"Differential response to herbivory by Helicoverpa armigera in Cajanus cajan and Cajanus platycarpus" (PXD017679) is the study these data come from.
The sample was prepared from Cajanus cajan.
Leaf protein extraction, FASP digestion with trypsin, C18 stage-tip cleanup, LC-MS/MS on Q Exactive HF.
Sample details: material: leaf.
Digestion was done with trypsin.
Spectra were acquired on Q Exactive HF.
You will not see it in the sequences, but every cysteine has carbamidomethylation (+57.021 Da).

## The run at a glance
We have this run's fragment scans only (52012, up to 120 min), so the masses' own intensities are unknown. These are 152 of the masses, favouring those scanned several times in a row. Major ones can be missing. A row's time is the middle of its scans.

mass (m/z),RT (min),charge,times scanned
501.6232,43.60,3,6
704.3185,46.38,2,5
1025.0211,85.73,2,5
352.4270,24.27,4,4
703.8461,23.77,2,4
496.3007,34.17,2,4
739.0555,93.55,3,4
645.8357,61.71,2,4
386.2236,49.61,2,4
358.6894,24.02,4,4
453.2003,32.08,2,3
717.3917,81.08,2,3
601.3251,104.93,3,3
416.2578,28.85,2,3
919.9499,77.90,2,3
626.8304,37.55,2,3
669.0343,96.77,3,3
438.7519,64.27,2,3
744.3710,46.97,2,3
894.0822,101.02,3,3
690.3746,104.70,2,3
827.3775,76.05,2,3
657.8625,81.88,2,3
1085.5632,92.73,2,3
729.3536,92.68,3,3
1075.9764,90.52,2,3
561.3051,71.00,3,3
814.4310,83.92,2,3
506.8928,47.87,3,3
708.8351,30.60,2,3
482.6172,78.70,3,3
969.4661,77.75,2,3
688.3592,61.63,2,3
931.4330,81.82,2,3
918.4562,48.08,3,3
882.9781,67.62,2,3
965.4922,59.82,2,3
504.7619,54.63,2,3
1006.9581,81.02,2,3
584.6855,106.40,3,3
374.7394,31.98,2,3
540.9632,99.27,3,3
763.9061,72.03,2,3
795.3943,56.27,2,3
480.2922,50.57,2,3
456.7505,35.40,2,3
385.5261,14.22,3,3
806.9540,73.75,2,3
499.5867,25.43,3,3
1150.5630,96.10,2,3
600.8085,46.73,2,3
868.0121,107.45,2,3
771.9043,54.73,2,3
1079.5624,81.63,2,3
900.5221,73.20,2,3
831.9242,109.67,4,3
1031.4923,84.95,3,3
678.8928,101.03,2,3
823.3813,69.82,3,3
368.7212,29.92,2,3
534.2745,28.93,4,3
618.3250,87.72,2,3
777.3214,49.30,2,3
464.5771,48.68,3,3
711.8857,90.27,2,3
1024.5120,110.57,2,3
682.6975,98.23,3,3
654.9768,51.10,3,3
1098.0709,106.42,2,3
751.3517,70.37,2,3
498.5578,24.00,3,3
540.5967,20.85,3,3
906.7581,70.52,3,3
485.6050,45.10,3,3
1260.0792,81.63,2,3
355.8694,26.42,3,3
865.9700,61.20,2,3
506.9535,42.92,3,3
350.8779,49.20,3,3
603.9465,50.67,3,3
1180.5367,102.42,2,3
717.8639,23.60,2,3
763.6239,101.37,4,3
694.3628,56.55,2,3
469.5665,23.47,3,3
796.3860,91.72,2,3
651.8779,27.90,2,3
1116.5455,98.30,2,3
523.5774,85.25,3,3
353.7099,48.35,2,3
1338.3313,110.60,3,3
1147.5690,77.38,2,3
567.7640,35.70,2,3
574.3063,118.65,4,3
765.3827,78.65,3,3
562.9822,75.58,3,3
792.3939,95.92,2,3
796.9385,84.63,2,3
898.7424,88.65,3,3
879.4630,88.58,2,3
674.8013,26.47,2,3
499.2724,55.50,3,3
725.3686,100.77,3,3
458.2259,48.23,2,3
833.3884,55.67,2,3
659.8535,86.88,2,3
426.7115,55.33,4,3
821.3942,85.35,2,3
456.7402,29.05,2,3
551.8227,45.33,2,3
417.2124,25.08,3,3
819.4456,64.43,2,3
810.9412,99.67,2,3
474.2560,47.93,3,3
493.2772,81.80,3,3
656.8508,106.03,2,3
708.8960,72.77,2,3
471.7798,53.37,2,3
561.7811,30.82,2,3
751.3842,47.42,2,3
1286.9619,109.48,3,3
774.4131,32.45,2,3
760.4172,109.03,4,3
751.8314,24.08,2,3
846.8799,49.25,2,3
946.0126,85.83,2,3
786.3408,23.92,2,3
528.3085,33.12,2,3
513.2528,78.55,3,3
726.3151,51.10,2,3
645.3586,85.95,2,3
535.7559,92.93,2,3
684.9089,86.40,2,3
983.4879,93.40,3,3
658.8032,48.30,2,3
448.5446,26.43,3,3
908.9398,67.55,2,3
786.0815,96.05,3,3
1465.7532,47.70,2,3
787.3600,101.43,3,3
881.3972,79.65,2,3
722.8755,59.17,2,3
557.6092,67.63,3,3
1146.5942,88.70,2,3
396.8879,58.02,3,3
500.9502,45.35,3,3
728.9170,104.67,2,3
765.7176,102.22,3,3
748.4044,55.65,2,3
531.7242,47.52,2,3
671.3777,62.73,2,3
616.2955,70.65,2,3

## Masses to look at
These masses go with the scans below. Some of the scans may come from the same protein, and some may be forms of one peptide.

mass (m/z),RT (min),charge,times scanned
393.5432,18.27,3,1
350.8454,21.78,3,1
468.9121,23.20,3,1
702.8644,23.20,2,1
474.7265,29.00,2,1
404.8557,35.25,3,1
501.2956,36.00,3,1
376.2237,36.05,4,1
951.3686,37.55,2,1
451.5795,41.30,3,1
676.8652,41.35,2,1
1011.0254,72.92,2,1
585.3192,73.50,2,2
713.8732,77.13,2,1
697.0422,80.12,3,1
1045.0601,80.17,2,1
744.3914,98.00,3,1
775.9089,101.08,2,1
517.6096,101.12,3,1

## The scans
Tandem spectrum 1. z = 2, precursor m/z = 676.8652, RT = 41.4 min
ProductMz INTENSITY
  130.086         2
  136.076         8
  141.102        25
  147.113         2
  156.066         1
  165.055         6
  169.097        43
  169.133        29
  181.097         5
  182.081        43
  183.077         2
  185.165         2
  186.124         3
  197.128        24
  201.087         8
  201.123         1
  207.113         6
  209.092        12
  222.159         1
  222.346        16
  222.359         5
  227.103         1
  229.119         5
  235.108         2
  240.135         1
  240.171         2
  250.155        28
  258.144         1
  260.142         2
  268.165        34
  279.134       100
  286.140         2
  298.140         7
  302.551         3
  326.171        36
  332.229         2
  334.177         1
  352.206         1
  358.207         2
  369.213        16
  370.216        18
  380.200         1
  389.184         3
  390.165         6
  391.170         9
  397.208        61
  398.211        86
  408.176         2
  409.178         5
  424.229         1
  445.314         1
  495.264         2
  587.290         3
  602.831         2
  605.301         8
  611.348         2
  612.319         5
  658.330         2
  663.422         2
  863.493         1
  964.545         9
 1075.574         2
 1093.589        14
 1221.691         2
Likeliest peptide: MKETAEAFLGKK - good, 90%
Annotated peaks: 1093.59 = y10 | 964.55 = y9 | 389.18 = b3 | 332.23 = y3 | 260.14 = b2 | 611.35 = y11^2 | 130.09 = y1-NH3 | 663.42 = y6 | 147.11 = y1 | 1075.57 = y10-H2O | 1221.69 = y11 | 602.83 = y11-NH3^2 | 445.31 = y4 | 863.49 = y8

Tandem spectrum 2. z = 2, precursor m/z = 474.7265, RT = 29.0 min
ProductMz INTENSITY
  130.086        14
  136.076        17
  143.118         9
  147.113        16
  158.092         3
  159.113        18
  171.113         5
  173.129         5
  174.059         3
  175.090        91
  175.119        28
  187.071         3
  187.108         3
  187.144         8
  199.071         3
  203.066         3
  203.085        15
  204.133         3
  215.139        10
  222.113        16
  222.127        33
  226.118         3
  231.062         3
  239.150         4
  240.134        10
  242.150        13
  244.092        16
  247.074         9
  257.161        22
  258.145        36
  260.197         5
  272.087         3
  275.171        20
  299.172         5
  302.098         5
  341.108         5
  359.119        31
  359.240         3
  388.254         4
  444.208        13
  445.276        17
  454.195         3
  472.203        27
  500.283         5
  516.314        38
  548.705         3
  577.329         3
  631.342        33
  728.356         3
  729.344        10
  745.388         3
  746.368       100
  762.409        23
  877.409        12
Likeliest peptide: AMDDAGLQK - firm, 99%
Annotated peaks: 746.37 = y7 | 175.09 = a2 | 516.31 = y5 | 258.15 = y2-NH3 | 631.34 = y6 | 359.12 = internal-DDAG | 257.16 = y2-H2O | 275.17 = y2 | 445.28 = y4 | 244.09 = internal-DAG | 147.11 = y1 | 203.09 = b2 | 130.09 = y1-NH3 | 242.15 = internal-LQ | 877.41 = y8 | 729.34 = y7-NH3 | 247.07 = internal-MD | 143.12 = internal-GL-CO | 302.10 = internal-DDA | 171.11 = internal-GL | 299.17 = internal-GLQ | 388.25 = y3 | 231.06 = internal-DD | 203.07 = internal-DD-CO | 728.36 = y7-H2O | 187.07 = internal-DA

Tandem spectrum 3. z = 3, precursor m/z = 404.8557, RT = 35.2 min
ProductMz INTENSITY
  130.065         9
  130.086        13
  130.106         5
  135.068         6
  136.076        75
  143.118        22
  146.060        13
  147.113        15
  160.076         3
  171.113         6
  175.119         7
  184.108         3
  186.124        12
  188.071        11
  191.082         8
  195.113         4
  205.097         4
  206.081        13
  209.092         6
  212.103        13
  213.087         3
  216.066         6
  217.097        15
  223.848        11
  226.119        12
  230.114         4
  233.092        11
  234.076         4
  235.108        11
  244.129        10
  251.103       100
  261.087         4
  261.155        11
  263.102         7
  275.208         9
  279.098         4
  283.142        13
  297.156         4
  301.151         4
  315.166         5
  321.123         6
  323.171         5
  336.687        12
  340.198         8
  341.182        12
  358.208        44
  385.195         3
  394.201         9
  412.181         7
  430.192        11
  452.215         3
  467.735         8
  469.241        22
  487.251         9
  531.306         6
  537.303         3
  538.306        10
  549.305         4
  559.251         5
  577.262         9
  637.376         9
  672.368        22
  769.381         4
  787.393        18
Likeliest peptide: DYFDGKEPNK - firm, 99%
Annotated peaks: 251.10 = a2 | 136.08 = Y immonium | 358.21 = y3 | 672.37 = y6 | 469.24 = y4-H2O | 787.39 = y7 | 147.11 = y1 | 212.10 = internal-PN | 130.09 = y1-NH3 | 186.12 = internal-GK | 336.69 = y6^2 | 341.18 = y3-NH3 | 430.19 = internal-DGKE | 261.16 = y2 | 235.11 = internal-FD-CO | 244.13 = y4^2 | 394.20 = y7^2 | 487.25 = y4 | 340.20 = y3-H2O | 467.74 = y8^2 | 263.10 = internal-FD | 315.17 = internal-GKE | 301.15 = internal-DGK | 297.16 = internal-GKE-H2O | 769.38 = y7-H2O | 279.10 = b2 | 261.09 = b2-H2O | 385.20 = y7-H2O^2 | 184.11 = internal-PN-CO

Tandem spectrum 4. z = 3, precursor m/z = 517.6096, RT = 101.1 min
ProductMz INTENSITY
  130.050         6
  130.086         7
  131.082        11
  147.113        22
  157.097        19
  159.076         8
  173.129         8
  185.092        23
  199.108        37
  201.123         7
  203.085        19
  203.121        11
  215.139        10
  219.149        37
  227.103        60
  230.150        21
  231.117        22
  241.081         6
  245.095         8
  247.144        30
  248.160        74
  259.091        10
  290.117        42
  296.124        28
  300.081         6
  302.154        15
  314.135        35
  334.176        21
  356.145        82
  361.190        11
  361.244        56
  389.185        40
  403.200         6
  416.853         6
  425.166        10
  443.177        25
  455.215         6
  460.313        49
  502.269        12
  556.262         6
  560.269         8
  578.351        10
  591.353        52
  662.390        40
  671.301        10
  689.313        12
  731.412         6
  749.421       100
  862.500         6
Likeliest peptide: VFSPEEISAMVLTK - firm, 99%
Annotated peaks: 749.42 = y7 | 356.15 = internal-PEE | 248.16 = y2 | 227.10 = internal-PE | 361.24 = y3 | 591.35 = y5 | 460.31 = y4 | 290.12 = internal-SAM | 389.19 = internal-SAMV | 662.39 = y6 | 219.15 = a2 | 199.11 = internal-PE-CO | 314.14 = internal-SPE | 247.14 = b2 | 296.12 = internal-SPE-H2O | 443.18 = internal-SPEE | 185.09 = internal-SP | 147.11 = y1 | 231.12 = internal-MV | 334.18 = b3 | 230.15 = y2-H2O | 157.10 = internal-SP-CO | 203.09 = internal-AM | 302.15 = internal-AMV | 689.31 = b6 | 203.12 = internal-MV-CO | 131.08 = internal-SA-CO | 259.09 = internal-EE | 671.30 = b6-H2O | 215.14 = internal-LT | 560.27 = b5 | 173.13 = internal-IS-CO | 159.08 = internal-SA | 130.09 = y1-NH3 | 201.12 = internal-IS | 241.08 = internal-EE-H2O | 731.41 = y7-H2O | 862.50 = y8 | 403.20 = internal-ISAM | 556.26 = internal-PEEIS

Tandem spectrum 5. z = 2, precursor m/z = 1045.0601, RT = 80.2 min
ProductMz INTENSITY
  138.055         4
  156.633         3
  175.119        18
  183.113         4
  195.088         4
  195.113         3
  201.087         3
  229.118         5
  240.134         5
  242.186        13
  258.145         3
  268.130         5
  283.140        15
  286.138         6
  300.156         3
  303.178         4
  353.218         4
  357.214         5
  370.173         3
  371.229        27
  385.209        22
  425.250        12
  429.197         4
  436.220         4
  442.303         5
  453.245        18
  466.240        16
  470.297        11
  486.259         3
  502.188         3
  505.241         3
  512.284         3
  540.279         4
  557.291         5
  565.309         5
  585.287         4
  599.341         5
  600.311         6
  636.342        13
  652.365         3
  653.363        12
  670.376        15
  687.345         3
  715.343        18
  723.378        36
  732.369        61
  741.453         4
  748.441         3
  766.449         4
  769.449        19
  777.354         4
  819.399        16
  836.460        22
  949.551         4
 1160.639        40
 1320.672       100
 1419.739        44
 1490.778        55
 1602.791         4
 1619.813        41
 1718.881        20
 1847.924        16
Likeliest peptide: LKEVEAVCNPIISAVYQR - firm, 99%
Annotated peaks: 1320.67 = y11 | 1490.78 = y13 | 1419.74 = y12 | 1619.81 = y14 | 1160.64 = y10 | 723.38 = y6 | 371.23 = b3 | 836.46 = y7 | 1718.88 = y15 | 769.45 = b7 | 175.12 = y1 | 466.24 = y3 | 1847.92 = y16 | 670.38 = b6 | 242.19 = b2 | 636.34 = y5 | 470.30 = b4 | 565.31 = y4 | 229.12 = internal-EV | 442.30 = a4 | 357.21 = internal-KEV | 240.13 = internal-KE-H2O | 599.34 = b5 | 303.18 = y2 | 353.22 = b3-H2O | 741.45 = a7 | 1602.79 = y14-NH3 | 429.20 = internal-EVEA | 949.55 = y8 | 652.37 = b6-H2O | 300.16 = internal-VEA | 201.09 = internal-EA | 258.15 = internal-KE

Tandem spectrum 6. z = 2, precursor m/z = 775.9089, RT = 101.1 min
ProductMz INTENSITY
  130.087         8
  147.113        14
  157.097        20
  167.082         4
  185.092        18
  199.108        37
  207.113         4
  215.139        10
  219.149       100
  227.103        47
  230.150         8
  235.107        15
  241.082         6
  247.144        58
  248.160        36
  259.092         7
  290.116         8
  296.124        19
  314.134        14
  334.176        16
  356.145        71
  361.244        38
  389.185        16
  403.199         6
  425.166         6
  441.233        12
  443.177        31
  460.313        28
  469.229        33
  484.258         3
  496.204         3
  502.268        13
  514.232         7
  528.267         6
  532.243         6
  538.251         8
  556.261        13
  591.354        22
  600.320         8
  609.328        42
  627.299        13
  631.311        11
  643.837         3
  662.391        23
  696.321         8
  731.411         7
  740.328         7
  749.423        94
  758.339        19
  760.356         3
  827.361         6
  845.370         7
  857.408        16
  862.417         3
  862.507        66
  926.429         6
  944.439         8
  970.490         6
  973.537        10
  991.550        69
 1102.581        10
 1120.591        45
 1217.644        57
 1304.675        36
The same neutral mass as scan 4, at another charge and at about the same time. Recurring here: scan 4's y1, y2, y3, y4, y5, y6, y7 and y8.
Likeliest peptide: VFSPEEISAMVLTK - firm, 99%
Annotated peaks: 219.15 = a2 | 749.42 = y7 | 356.15 = internal-PEE | 991.55 = y9 | 862.51 = y8 | 247.14 = b2 | 1217.64 = y11 | 227.10 = internal-PE | 1120.59 = y10 | 609.33 = y11^2 | 361.24 = y3 | 199.11 = internal-PE-CO | 248.16 = y2 | 1304.68 = y12 | 469.23 = internal-PEEI | 443.18 = internal-SPEE | 460.31 = y4 | 662.39 = y6 | 591.35 = y5 | 157.10 = internal-SP-CO | 296.12 = internal-SPE-H2O | 185.09 = internal-SP | 389.19 = internal-SAMV | 334.18 = b3 | 235.11 = internal-FS | 314.13 = internal-SPE | 147.11 = y1 | 556.26 = internal-PEEIS | 627.30 = internal-PEEISA | 1102.58 = y10-H2O | 215.14 = internal-LT | 973.54 = y9-H2O | 290.12 = internal-SAM | 230.15 = y2-H2O | 130.09 = y1-NH3 | 600.32 = y11-H2O^2 | 731.41 = y7-H2O | 259.09 = internal-EE | 241.08 = internal-EE-H2O | 403.20 = internal-ISAM | 167.08 = internal-SP-H2O | 207.11 = internal-FS-CO | 643.84 = y12-H2O^2

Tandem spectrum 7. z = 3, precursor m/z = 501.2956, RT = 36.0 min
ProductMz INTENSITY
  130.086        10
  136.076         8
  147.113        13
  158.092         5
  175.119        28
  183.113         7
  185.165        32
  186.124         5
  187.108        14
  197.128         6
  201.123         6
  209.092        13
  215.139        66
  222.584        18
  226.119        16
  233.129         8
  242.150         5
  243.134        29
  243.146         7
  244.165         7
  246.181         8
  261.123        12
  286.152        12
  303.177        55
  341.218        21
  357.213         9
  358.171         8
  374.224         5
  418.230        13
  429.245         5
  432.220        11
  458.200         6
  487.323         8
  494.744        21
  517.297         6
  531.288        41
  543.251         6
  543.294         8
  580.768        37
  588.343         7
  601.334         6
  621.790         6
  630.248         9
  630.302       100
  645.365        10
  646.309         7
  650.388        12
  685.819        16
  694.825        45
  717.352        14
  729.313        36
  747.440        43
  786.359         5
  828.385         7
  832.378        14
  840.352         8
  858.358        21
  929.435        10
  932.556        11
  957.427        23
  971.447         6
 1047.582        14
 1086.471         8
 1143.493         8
Likeliest peptide: IVNKDGKPYIQVK - firm, 99%
Annotated peaks: 747.44 = y6 | 185.17 = a2 | 341.22 = internal-IQV | 1047.58 = y9 | 147.11 = y1 | 650.39 = y5 | 932.56 = y8 | 130.09 = y1-NH3 | 645.37 = y11^2 | 357.21 = y3-NH3 | 487.32 = y4 | 136.08 = Y immonium | 246.18 = y2 | 358.17 = internal-NKD | 588.34 = y10^2 | 244.17 = y4^2 | 601.33 = internal-PYIQV | 374.22 = y6^2 | 429.25 = internal-KDGK
Looks chimeric with: LEVGDRDADVEQR, charge 3, m/z 501.25; its peaks: 175.12 = y1 | 243.13 = b2 | 303.18 = y2 | 432.22 = y3 | 531.29 = y4 | 717.35 = y6 | 832.38 = y7 | 971.45 = b9

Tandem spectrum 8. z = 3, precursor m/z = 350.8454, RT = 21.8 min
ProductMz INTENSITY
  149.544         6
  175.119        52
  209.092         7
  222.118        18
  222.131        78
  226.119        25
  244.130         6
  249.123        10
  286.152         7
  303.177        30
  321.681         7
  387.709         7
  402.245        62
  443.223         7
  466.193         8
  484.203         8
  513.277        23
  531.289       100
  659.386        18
Likeliest peptide: FEDKEVQR - firm, 99%
Annotated peaks: 531.29 = y4 | 402.25 = y3 | 175.12 = y1 | 303.18 = y2 | 513.28 = y4-H2O | 659.39 = y5 | 249.12 = a2 | 321.68 = y5-NH3^2 | 286.15 = y2-NH3 | 443.22 = y7-H2O^2 | 387.71 = y6^2 | 244.13 = internal-DK

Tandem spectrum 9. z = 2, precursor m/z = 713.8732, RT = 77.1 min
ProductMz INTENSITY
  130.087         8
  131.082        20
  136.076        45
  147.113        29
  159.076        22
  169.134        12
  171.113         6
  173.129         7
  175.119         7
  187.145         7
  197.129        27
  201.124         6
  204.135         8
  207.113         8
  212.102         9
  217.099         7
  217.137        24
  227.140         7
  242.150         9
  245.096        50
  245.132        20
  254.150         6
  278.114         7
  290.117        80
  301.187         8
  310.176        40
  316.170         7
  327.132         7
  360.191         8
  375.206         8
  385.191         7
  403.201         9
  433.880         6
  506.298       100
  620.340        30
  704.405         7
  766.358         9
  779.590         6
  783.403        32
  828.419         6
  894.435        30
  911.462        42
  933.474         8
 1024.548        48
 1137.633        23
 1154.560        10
Likeliest peptide: SAMLLQYNPVYK - firm, 99%
Annotated peaks: 506.30 = y4 | 290.12 = b3 | 1024.55 = y8 | 136.08 = Y immonium | 911.46 = y7 | 310.18 = y2 | 783.40 = y6 | 620.34 = y5 | 894.44 = y7-NH3 | 147.11 = y1 | 197.13 = internal-PV | 217.14 = internal-ML-CO | 1137.63 = y9 | 159.08 = b2 | 245.13 = internal-ML | 131.08 = a2 | 169.13 = internal-PV-CO | 242.15 = internal-LQ | 403.20 = b4 | 212.10 = internal-NP | 360.19 = internal-PVY | 130.09 = y1-NH3 | 375.21 = a4 | 278.11 = internal-YN | 385.19 = b4-H2O | 316.17 = internal-AML

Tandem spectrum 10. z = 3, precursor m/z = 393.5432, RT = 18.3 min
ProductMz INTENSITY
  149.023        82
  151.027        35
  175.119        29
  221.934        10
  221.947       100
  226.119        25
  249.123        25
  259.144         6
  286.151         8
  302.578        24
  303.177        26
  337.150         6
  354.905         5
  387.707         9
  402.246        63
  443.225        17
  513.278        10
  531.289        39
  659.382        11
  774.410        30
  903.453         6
Against scan 8, this peptide measures about 128.09 Da heavier. The peaks in common include that scan's y1, y2, y3, y4, y5 and y6^2.
Likeliest peptide: KFEDKEVQR - firm, 99%
Annotated peaks: 402.25 = y3 | 531.29 = y4 | 774.41 = y6 | 175.12 = y1 | 303.18 = y2 | 443.23 = y7-H2O^2 | 659.38 = y5 | 513.28 = y4-H2O | 387.71 = y6^2 | 286.15 = y2-NH3 | 903.45 = y7 | 259.14 = b2-NH3

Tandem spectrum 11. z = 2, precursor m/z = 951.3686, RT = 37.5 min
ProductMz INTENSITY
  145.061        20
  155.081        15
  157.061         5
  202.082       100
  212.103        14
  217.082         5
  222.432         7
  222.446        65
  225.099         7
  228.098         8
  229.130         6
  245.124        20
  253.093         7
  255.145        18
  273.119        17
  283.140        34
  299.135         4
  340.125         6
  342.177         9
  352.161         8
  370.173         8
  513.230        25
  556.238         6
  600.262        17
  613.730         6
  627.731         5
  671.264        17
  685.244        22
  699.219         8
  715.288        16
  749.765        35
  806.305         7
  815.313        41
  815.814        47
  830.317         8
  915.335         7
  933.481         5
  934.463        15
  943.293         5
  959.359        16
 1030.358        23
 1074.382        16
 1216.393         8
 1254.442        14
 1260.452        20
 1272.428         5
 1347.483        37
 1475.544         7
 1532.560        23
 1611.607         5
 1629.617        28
Likeliest peptide: SGGAPGGASGEDEDDSHDEL - firm, 99%
Annotated peaks: 202.08 = b3 | 815.81 = y16^2 isotope | 815.31 = y16^2 | 1347.48 = y12 | 283.14 = internal-GGAP | 1629.62 = y16 | 513.23 = y4 | 1532.56 = y15 | 145.06 = b2 | 1260.45 = y11 | 245.12 = a4 | 600.26 = y5 | 273.12 = b4 | 1074.38 = y9 | 715.29 = y6 | 959.36 = y8 | 155.08 = internal-PG | 212.10 = internal-PGG | 342.18 = a5 | 352.16 = b5-H2O | 370.17 = b5 | 830.32 = y7 | 1475.54 = y14 | 806.31 = y16-H2O^2 | 225.10 = internal-SH | 253.09 = internal-HD | 340.13 = internal-DSH | 1611.61 = y16-H2O

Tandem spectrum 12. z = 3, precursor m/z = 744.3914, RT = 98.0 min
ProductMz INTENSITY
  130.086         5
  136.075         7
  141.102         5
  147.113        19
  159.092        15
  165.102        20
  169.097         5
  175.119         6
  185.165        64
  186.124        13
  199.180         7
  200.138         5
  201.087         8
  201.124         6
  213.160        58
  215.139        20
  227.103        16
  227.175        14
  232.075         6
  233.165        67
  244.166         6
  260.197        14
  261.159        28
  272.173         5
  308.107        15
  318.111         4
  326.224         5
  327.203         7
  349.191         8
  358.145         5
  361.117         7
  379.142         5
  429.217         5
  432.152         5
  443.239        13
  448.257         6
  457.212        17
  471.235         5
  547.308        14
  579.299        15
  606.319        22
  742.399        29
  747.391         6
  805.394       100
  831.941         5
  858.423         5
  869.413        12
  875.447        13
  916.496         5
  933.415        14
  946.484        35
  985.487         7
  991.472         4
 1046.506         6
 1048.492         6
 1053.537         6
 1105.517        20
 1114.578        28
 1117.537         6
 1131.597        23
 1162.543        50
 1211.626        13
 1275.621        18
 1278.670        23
Likeliest peptide: unidentified

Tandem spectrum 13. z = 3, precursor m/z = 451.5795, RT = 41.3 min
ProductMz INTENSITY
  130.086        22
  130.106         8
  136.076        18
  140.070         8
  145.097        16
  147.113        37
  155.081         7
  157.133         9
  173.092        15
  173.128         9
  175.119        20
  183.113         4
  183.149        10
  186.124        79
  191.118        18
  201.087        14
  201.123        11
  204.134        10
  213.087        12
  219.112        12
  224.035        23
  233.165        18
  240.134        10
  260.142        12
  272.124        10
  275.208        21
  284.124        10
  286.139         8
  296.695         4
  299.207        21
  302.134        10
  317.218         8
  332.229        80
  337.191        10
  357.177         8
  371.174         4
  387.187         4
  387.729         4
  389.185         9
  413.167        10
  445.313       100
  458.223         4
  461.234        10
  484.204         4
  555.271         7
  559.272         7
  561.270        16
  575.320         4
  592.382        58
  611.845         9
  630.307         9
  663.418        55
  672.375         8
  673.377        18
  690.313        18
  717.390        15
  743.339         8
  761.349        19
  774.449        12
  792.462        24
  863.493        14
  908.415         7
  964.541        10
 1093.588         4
The same neutral mass as scan 1, at another charge and at about the same time. The peaks in common include scan 1's b3, y1, y3, y4, y6, y8, y9 and y10.
Likeliest peptide: MKETAEAFLGKK - firm, 99%
Annotated peaks: 445.31 = y4 | 332.23 = y3 | 186.12 = internal-GK | 592.38 = y5 | 663.42 = y6 | 147.11 = y1 | 792.46 = y7 | 130.09 = y1-NH3 | 275.21 = y2 | 299.21 = internal-LGK | 761.35 = b7 | 191.12 = internal-AF-CO | 690.31 = b6 | 145.10 = internal-TA-CO | 561.27 = b5 | 173.09 = internal-TA | 863.49 = y8 | 201.09 = internal-AE | 774.45 = y7-H2O | 219.11 = internal-AF | 260.14 = b2 | 302.13 = internal-ETA | 964.54 = y9 | 272.12 = internal-AEA | 284.12 = internal-ETA-H2O | 389.19 = b3 | 743.34 = b7-H2O | 908.42 = b8 | 155.08 = internal-TA-H2O | 1093.59 = y10 | 387.73 = y7-H2O^2 | 296.70 = y5^2 | 371.17 = b3-H2O

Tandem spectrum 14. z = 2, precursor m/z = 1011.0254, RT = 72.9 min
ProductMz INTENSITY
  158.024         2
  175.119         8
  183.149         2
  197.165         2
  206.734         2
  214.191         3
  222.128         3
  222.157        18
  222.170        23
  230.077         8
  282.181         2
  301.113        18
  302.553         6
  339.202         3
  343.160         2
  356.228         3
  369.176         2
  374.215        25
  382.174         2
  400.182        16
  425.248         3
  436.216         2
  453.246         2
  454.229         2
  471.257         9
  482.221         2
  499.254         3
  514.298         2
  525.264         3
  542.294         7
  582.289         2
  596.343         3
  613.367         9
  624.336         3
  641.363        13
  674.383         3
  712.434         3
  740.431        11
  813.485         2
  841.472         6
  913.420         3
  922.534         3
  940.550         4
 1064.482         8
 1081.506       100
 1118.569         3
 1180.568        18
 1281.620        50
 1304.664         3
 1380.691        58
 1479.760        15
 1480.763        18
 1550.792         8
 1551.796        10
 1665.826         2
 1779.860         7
Likeliest peptide: KINDAVVTVPAYFNDAQR - firm, 99%
Annotated peaks: 1081.51 = y9 | 1380.69 = y12 | 1281.62 = y11 | 374.22 = y3 | 301.11 = internal-NDA | 1180.57 = y10 | 1480.76 = y13 isotope | 400.18 = internal-NDAV | 1479.76 = y13 | 641.36 = b6 | 740.43 = b7 | 1551.80 = y14 isotope | 613.37 = a6 | 471.26 = b4 | 1550.79 = y14 | 230.08 = internal-ND | 175.12 = y1 | 1064.48 = y9-NH3 | 1779.86 = y16 | 542.29 = b5 | 841.47 = b8 | 940.55 = b9 | 525.26 = b5-NH3 | 214.19 = a2 | 712.43 = a7 | 356.23 = b3 | 922.53 = b9-H2O | 913.42 = y7 | 339.20 = b3-NH3 | 624.34 = b6-NH3 | 514.30 = a5 | 1665.83 = y15 | 813.49 = a8 | 453.25 = b4-H2O | 343.16 = internal-IND | 454.23 = b4-NH3 | 382.17 = internal-AYF

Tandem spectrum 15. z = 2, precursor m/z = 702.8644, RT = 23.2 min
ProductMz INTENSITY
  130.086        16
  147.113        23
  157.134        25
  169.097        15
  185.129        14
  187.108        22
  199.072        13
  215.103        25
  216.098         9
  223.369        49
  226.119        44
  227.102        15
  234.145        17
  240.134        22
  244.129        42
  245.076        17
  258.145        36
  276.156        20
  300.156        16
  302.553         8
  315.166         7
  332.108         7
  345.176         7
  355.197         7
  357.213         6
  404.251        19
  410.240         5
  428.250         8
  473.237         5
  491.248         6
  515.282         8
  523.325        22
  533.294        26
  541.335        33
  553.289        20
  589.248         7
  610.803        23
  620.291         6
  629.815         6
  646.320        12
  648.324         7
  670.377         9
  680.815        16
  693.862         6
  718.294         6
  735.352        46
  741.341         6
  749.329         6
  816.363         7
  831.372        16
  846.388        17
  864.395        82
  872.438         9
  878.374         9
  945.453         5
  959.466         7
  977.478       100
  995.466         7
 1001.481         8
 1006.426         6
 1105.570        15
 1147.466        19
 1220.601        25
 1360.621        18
Likeliest peptide: unknown

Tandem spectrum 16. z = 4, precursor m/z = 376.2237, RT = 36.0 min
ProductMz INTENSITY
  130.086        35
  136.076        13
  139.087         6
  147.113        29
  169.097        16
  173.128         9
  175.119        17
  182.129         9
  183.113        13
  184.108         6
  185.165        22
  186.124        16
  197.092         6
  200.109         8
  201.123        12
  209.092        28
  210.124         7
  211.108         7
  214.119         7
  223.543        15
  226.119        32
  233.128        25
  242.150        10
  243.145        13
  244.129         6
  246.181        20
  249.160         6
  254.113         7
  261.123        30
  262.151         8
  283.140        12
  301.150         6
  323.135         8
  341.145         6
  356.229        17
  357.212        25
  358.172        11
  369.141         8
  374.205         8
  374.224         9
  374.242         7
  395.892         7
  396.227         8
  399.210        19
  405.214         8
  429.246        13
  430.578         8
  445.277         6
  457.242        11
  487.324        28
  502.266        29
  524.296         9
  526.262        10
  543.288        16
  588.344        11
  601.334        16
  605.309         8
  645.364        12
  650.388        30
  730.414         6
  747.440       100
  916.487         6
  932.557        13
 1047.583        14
The same neutral mass as scan 7, at another charge and at about the same time. The peaks in common include that scan's y4, y5, y6, y6^2, y8, y9, y10^2 and y11^2.
Likeliest peptide: IVNKDGKPYIQVK - firm, 99%
Annotated peaks: 747.44 = y6 | 130.09 = y1-NH3 | 261.12 = internal-PY | 650.39 = y5 | 147.11 = y1 | 502.27 = internal-PYIQ | 487.32 = y4 | 357.21 = y3-NH3 | 233.13 = internal-PY-CO | 185.17 = a2 | 246.18 = y2 | 356.23 = y3-H2O | 186.12 = internal-GK | 601.33 = internal-PYIQV | 1047.58 = y9 | 429.25 = internal-KDGK | 136.08 = Y immonium | 243.15 = internal-NK | 932.56 = y8 | 645.36 = y11^2 | 358.17 = internal-NKD | 588.34 = y10^2 | 457.24 = internal-VNKD | 242.15 = internal-IQ | 374.22 = y6^2 | 524.30 = y9^2 | 430.58 = y11^3 | 405.21 = internal-YIQ | 374.21 = internal-PYI | 374.24 = y3 | 214.12 = internal-VN | 244.13 = internal-KD | 301.15 = internal-KDG | 730.41 = y6-NH3

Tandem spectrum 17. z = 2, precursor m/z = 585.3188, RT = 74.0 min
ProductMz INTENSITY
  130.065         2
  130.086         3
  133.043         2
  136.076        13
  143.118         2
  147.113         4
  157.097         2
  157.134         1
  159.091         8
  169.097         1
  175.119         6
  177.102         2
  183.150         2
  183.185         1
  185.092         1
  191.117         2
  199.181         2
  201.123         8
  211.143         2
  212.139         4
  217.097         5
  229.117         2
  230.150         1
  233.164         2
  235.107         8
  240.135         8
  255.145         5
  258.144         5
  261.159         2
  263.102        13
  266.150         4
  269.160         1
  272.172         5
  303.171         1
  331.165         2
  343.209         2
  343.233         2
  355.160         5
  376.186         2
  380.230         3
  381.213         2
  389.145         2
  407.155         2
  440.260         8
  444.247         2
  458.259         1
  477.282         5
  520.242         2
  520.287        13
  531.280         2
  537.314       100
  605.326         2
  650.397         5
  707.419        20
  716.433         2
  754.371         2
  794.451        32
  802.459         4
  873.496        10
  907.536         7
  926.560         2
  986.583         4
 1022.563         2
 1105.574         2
Likeliest peptide: FDLSGIPPAPR - firm, 99%
Annotated peaks: 537.31 = y5 | 794.45 = y8 | 707.42 = y7 | 263.10 = b2 | 520.29 = y5-NH3 | 201.12 = internal-LS | 240.14 = internal-LSG-H2O | 440.26 = y4 | 235.11 = a2 | 907.54 = y9 | 175.12 = y1 | 258.14 = internal-LSG | 255.15 = y2-NH3 | 272.17 = y2 | 650.40 = y6 | 266.15 = internal-PPA | 1022.56 = y10 | 520.24 = b5 | 183.15 = internal-IP-CO | 211.14 = internal-IP | 229.12 = internal-DL | 376.19 = b3 | 343.21 = y3 | 269.16 = y5^2 | 169.10 = internal-PA

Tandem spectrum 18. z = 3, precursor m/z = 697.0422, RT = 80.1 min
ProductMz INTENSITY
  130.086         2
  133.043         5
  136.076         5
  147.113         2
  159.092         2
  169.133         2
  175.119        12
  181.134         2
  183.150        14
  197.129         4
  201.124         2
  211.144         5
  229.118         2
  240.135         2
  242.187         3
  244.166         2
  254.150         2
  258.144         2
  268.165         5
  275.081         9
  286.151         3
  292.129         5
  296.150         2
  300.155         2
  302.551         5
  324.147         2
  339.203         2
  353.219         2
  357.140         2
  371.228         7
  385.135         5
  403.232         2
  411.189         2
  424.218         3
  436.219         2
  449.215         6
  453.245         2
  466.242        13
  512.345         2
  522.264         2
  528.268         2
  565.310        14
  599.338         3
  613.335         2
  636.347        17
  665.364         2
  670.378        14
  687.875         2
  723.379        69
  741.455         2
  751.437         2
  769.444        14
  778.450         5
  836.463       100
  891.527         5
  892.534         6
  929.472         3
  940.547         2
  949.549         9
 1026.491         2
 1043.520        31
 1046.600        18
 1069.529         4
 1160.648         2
The same neutral mass as scan 5, in a different charge state and at about the same time. Recurring here: that scan's y1, y3, y4, y5, y6, y7, y8 and y10.
Likeliest peptide: LKEVEAVCNPIISAVYQR - firm, 99%
Annotated peaks: 836.46 = y7 | 723.38 = y6 | 1043.52 = b9 | 1046.60 = y9 | 636.35 = y5 | 565.31 = y4 | 670.38 = b6 | 183.15 = internal-PI-CO | 769.44 = b7 | 466.24 = y3 | 175.12 = y1 | 949.55 = y8 | 275.08 = internal-CN | 371.23 = b3 | 449.22 = y3-NH3 | 133.04 = C(cam) immonium | 211.14 = internal-PI | 292.13 = internal-YQ | 136.08 = Y immonium | 286.15 = y2-NH3 | 599.34 = b5 | 242.19 = b2 | 929.47 = b8 | 1026.49 = b9-NH3 | 353.22 = b3-H2O | 201.12 = internal-IS | 229.12 = internal-EV | 751.44 = b7-H2O | 522.26 = b9^2 | 258.14 = internal-KE | 741.46 = a7 | 300.16 = internal-VEA | 1160.65 = y10 | 240.14 = internal-KE-H2O
Looks chimeric with: QSDAVLLGAIGGYK, charge 2, m/z 696.38; its peaks: 147.11 = y1 | 424.22 = y4 | 665.36 = y7 | 778.45 = y8 | 891.53 = y9

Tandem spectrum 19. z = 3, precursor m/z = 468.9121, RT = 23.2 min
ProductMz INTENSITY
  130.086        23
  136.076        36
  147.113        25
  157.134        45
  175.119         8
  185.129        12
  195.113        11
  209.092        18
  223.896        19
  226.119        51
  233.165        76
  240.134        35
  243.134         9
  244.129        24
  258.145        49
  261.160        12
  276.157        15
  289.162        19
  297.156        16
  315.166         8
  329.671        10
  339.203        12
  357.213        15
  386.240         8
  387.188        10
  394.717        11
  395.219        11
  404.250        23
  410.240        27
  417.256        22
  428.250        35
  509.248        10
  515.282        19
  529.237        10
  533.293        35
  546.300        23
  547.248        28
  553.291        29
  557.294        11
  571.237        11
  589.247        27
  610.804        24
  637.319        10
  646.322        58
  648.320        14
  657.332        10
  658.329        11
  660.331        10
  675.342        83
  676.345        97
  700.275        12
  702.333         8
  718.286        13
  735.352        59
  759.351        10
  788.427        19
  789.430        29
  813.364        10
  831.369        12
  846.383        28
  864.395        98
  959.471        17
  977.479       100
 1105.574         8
Likeliest peptide: unassigned

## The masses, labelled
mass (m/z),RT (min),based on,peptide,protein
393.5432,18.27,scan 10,KFEDKEVQR,Luminal-binding protein 4 (A0A151RID0)
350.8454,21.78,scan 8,FEDKEVQR,Luminal-binding protein 4 (A0A151RID0)
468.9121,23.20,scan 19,unknown,-
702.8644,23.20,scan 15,unknown,-
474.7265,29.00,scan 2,AMDDAGLQK,Luminal-binding protein 4 (A0A151RID0)
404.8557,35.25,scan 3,DYFDGKEPNK,Luminal-binding protein 4 (A0A151RID0)
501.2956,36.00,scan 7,IVNKDGKPYIQVK,Luminal-binding protein 4 (A0A151RID0)
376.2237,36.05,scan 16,IVNKDGKPYIQVK,Luminal-binding protein 4 (A0A151RID0)
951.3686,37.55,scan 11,SGGAPGGASGEDEDDSHDEL,Luminal-binding protein 4 (A0A151RID0)
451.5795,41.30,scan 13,MKETAEAFLGKK,Luminal-binding protein 4 (A0A151RID0)
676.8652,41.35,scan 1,MKETAEAFLGKK,Luminal-binding protein 4 (A0A151RID0)
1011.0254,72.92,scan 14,KINDAVVTVPAYFNDAQR,Luminal-binding protein 4 (A0A151RID0)
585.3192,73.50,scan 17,FDLSGIPPAPR,Luminal-binding protein 4 (A0A151RID0)
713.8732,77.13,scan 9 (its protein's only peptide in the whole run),SAMLLQYNPVYK,glutathione transferase (A0A151T9Z0) (rests on one peptide)
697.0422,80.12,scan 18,LKEVEAVCNPIISAVYQR,Luminal-binding protein 4 (A0A151RID0)
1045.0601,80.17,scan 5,LKEVEAVCNPIISAVYQR,Luminal-binding protein 4 (A0A151RID0)
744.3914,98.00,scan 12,unknown,-
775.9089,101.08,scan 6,VFSPEEISAMVLTK,Luminal-binding protein 4 (A0A151RID0)
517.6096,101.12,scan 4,VFSPEEISAMVLTK,Luminal-binding protein 4 (A0A151RID0)

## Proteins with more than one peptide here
- Scans 1, 2, 3, 4, 5, 6, 7, 8, 10, 11, 13, 14, 16, 17 and 18: 11 peptides of Luminal-binding protein 4 (KK1_036273, A0A151RID0). These scans cover residues 108-116, 125-137, 145-187, 351-359, 383-392, 490-500 and 628-665 of its 665 residues.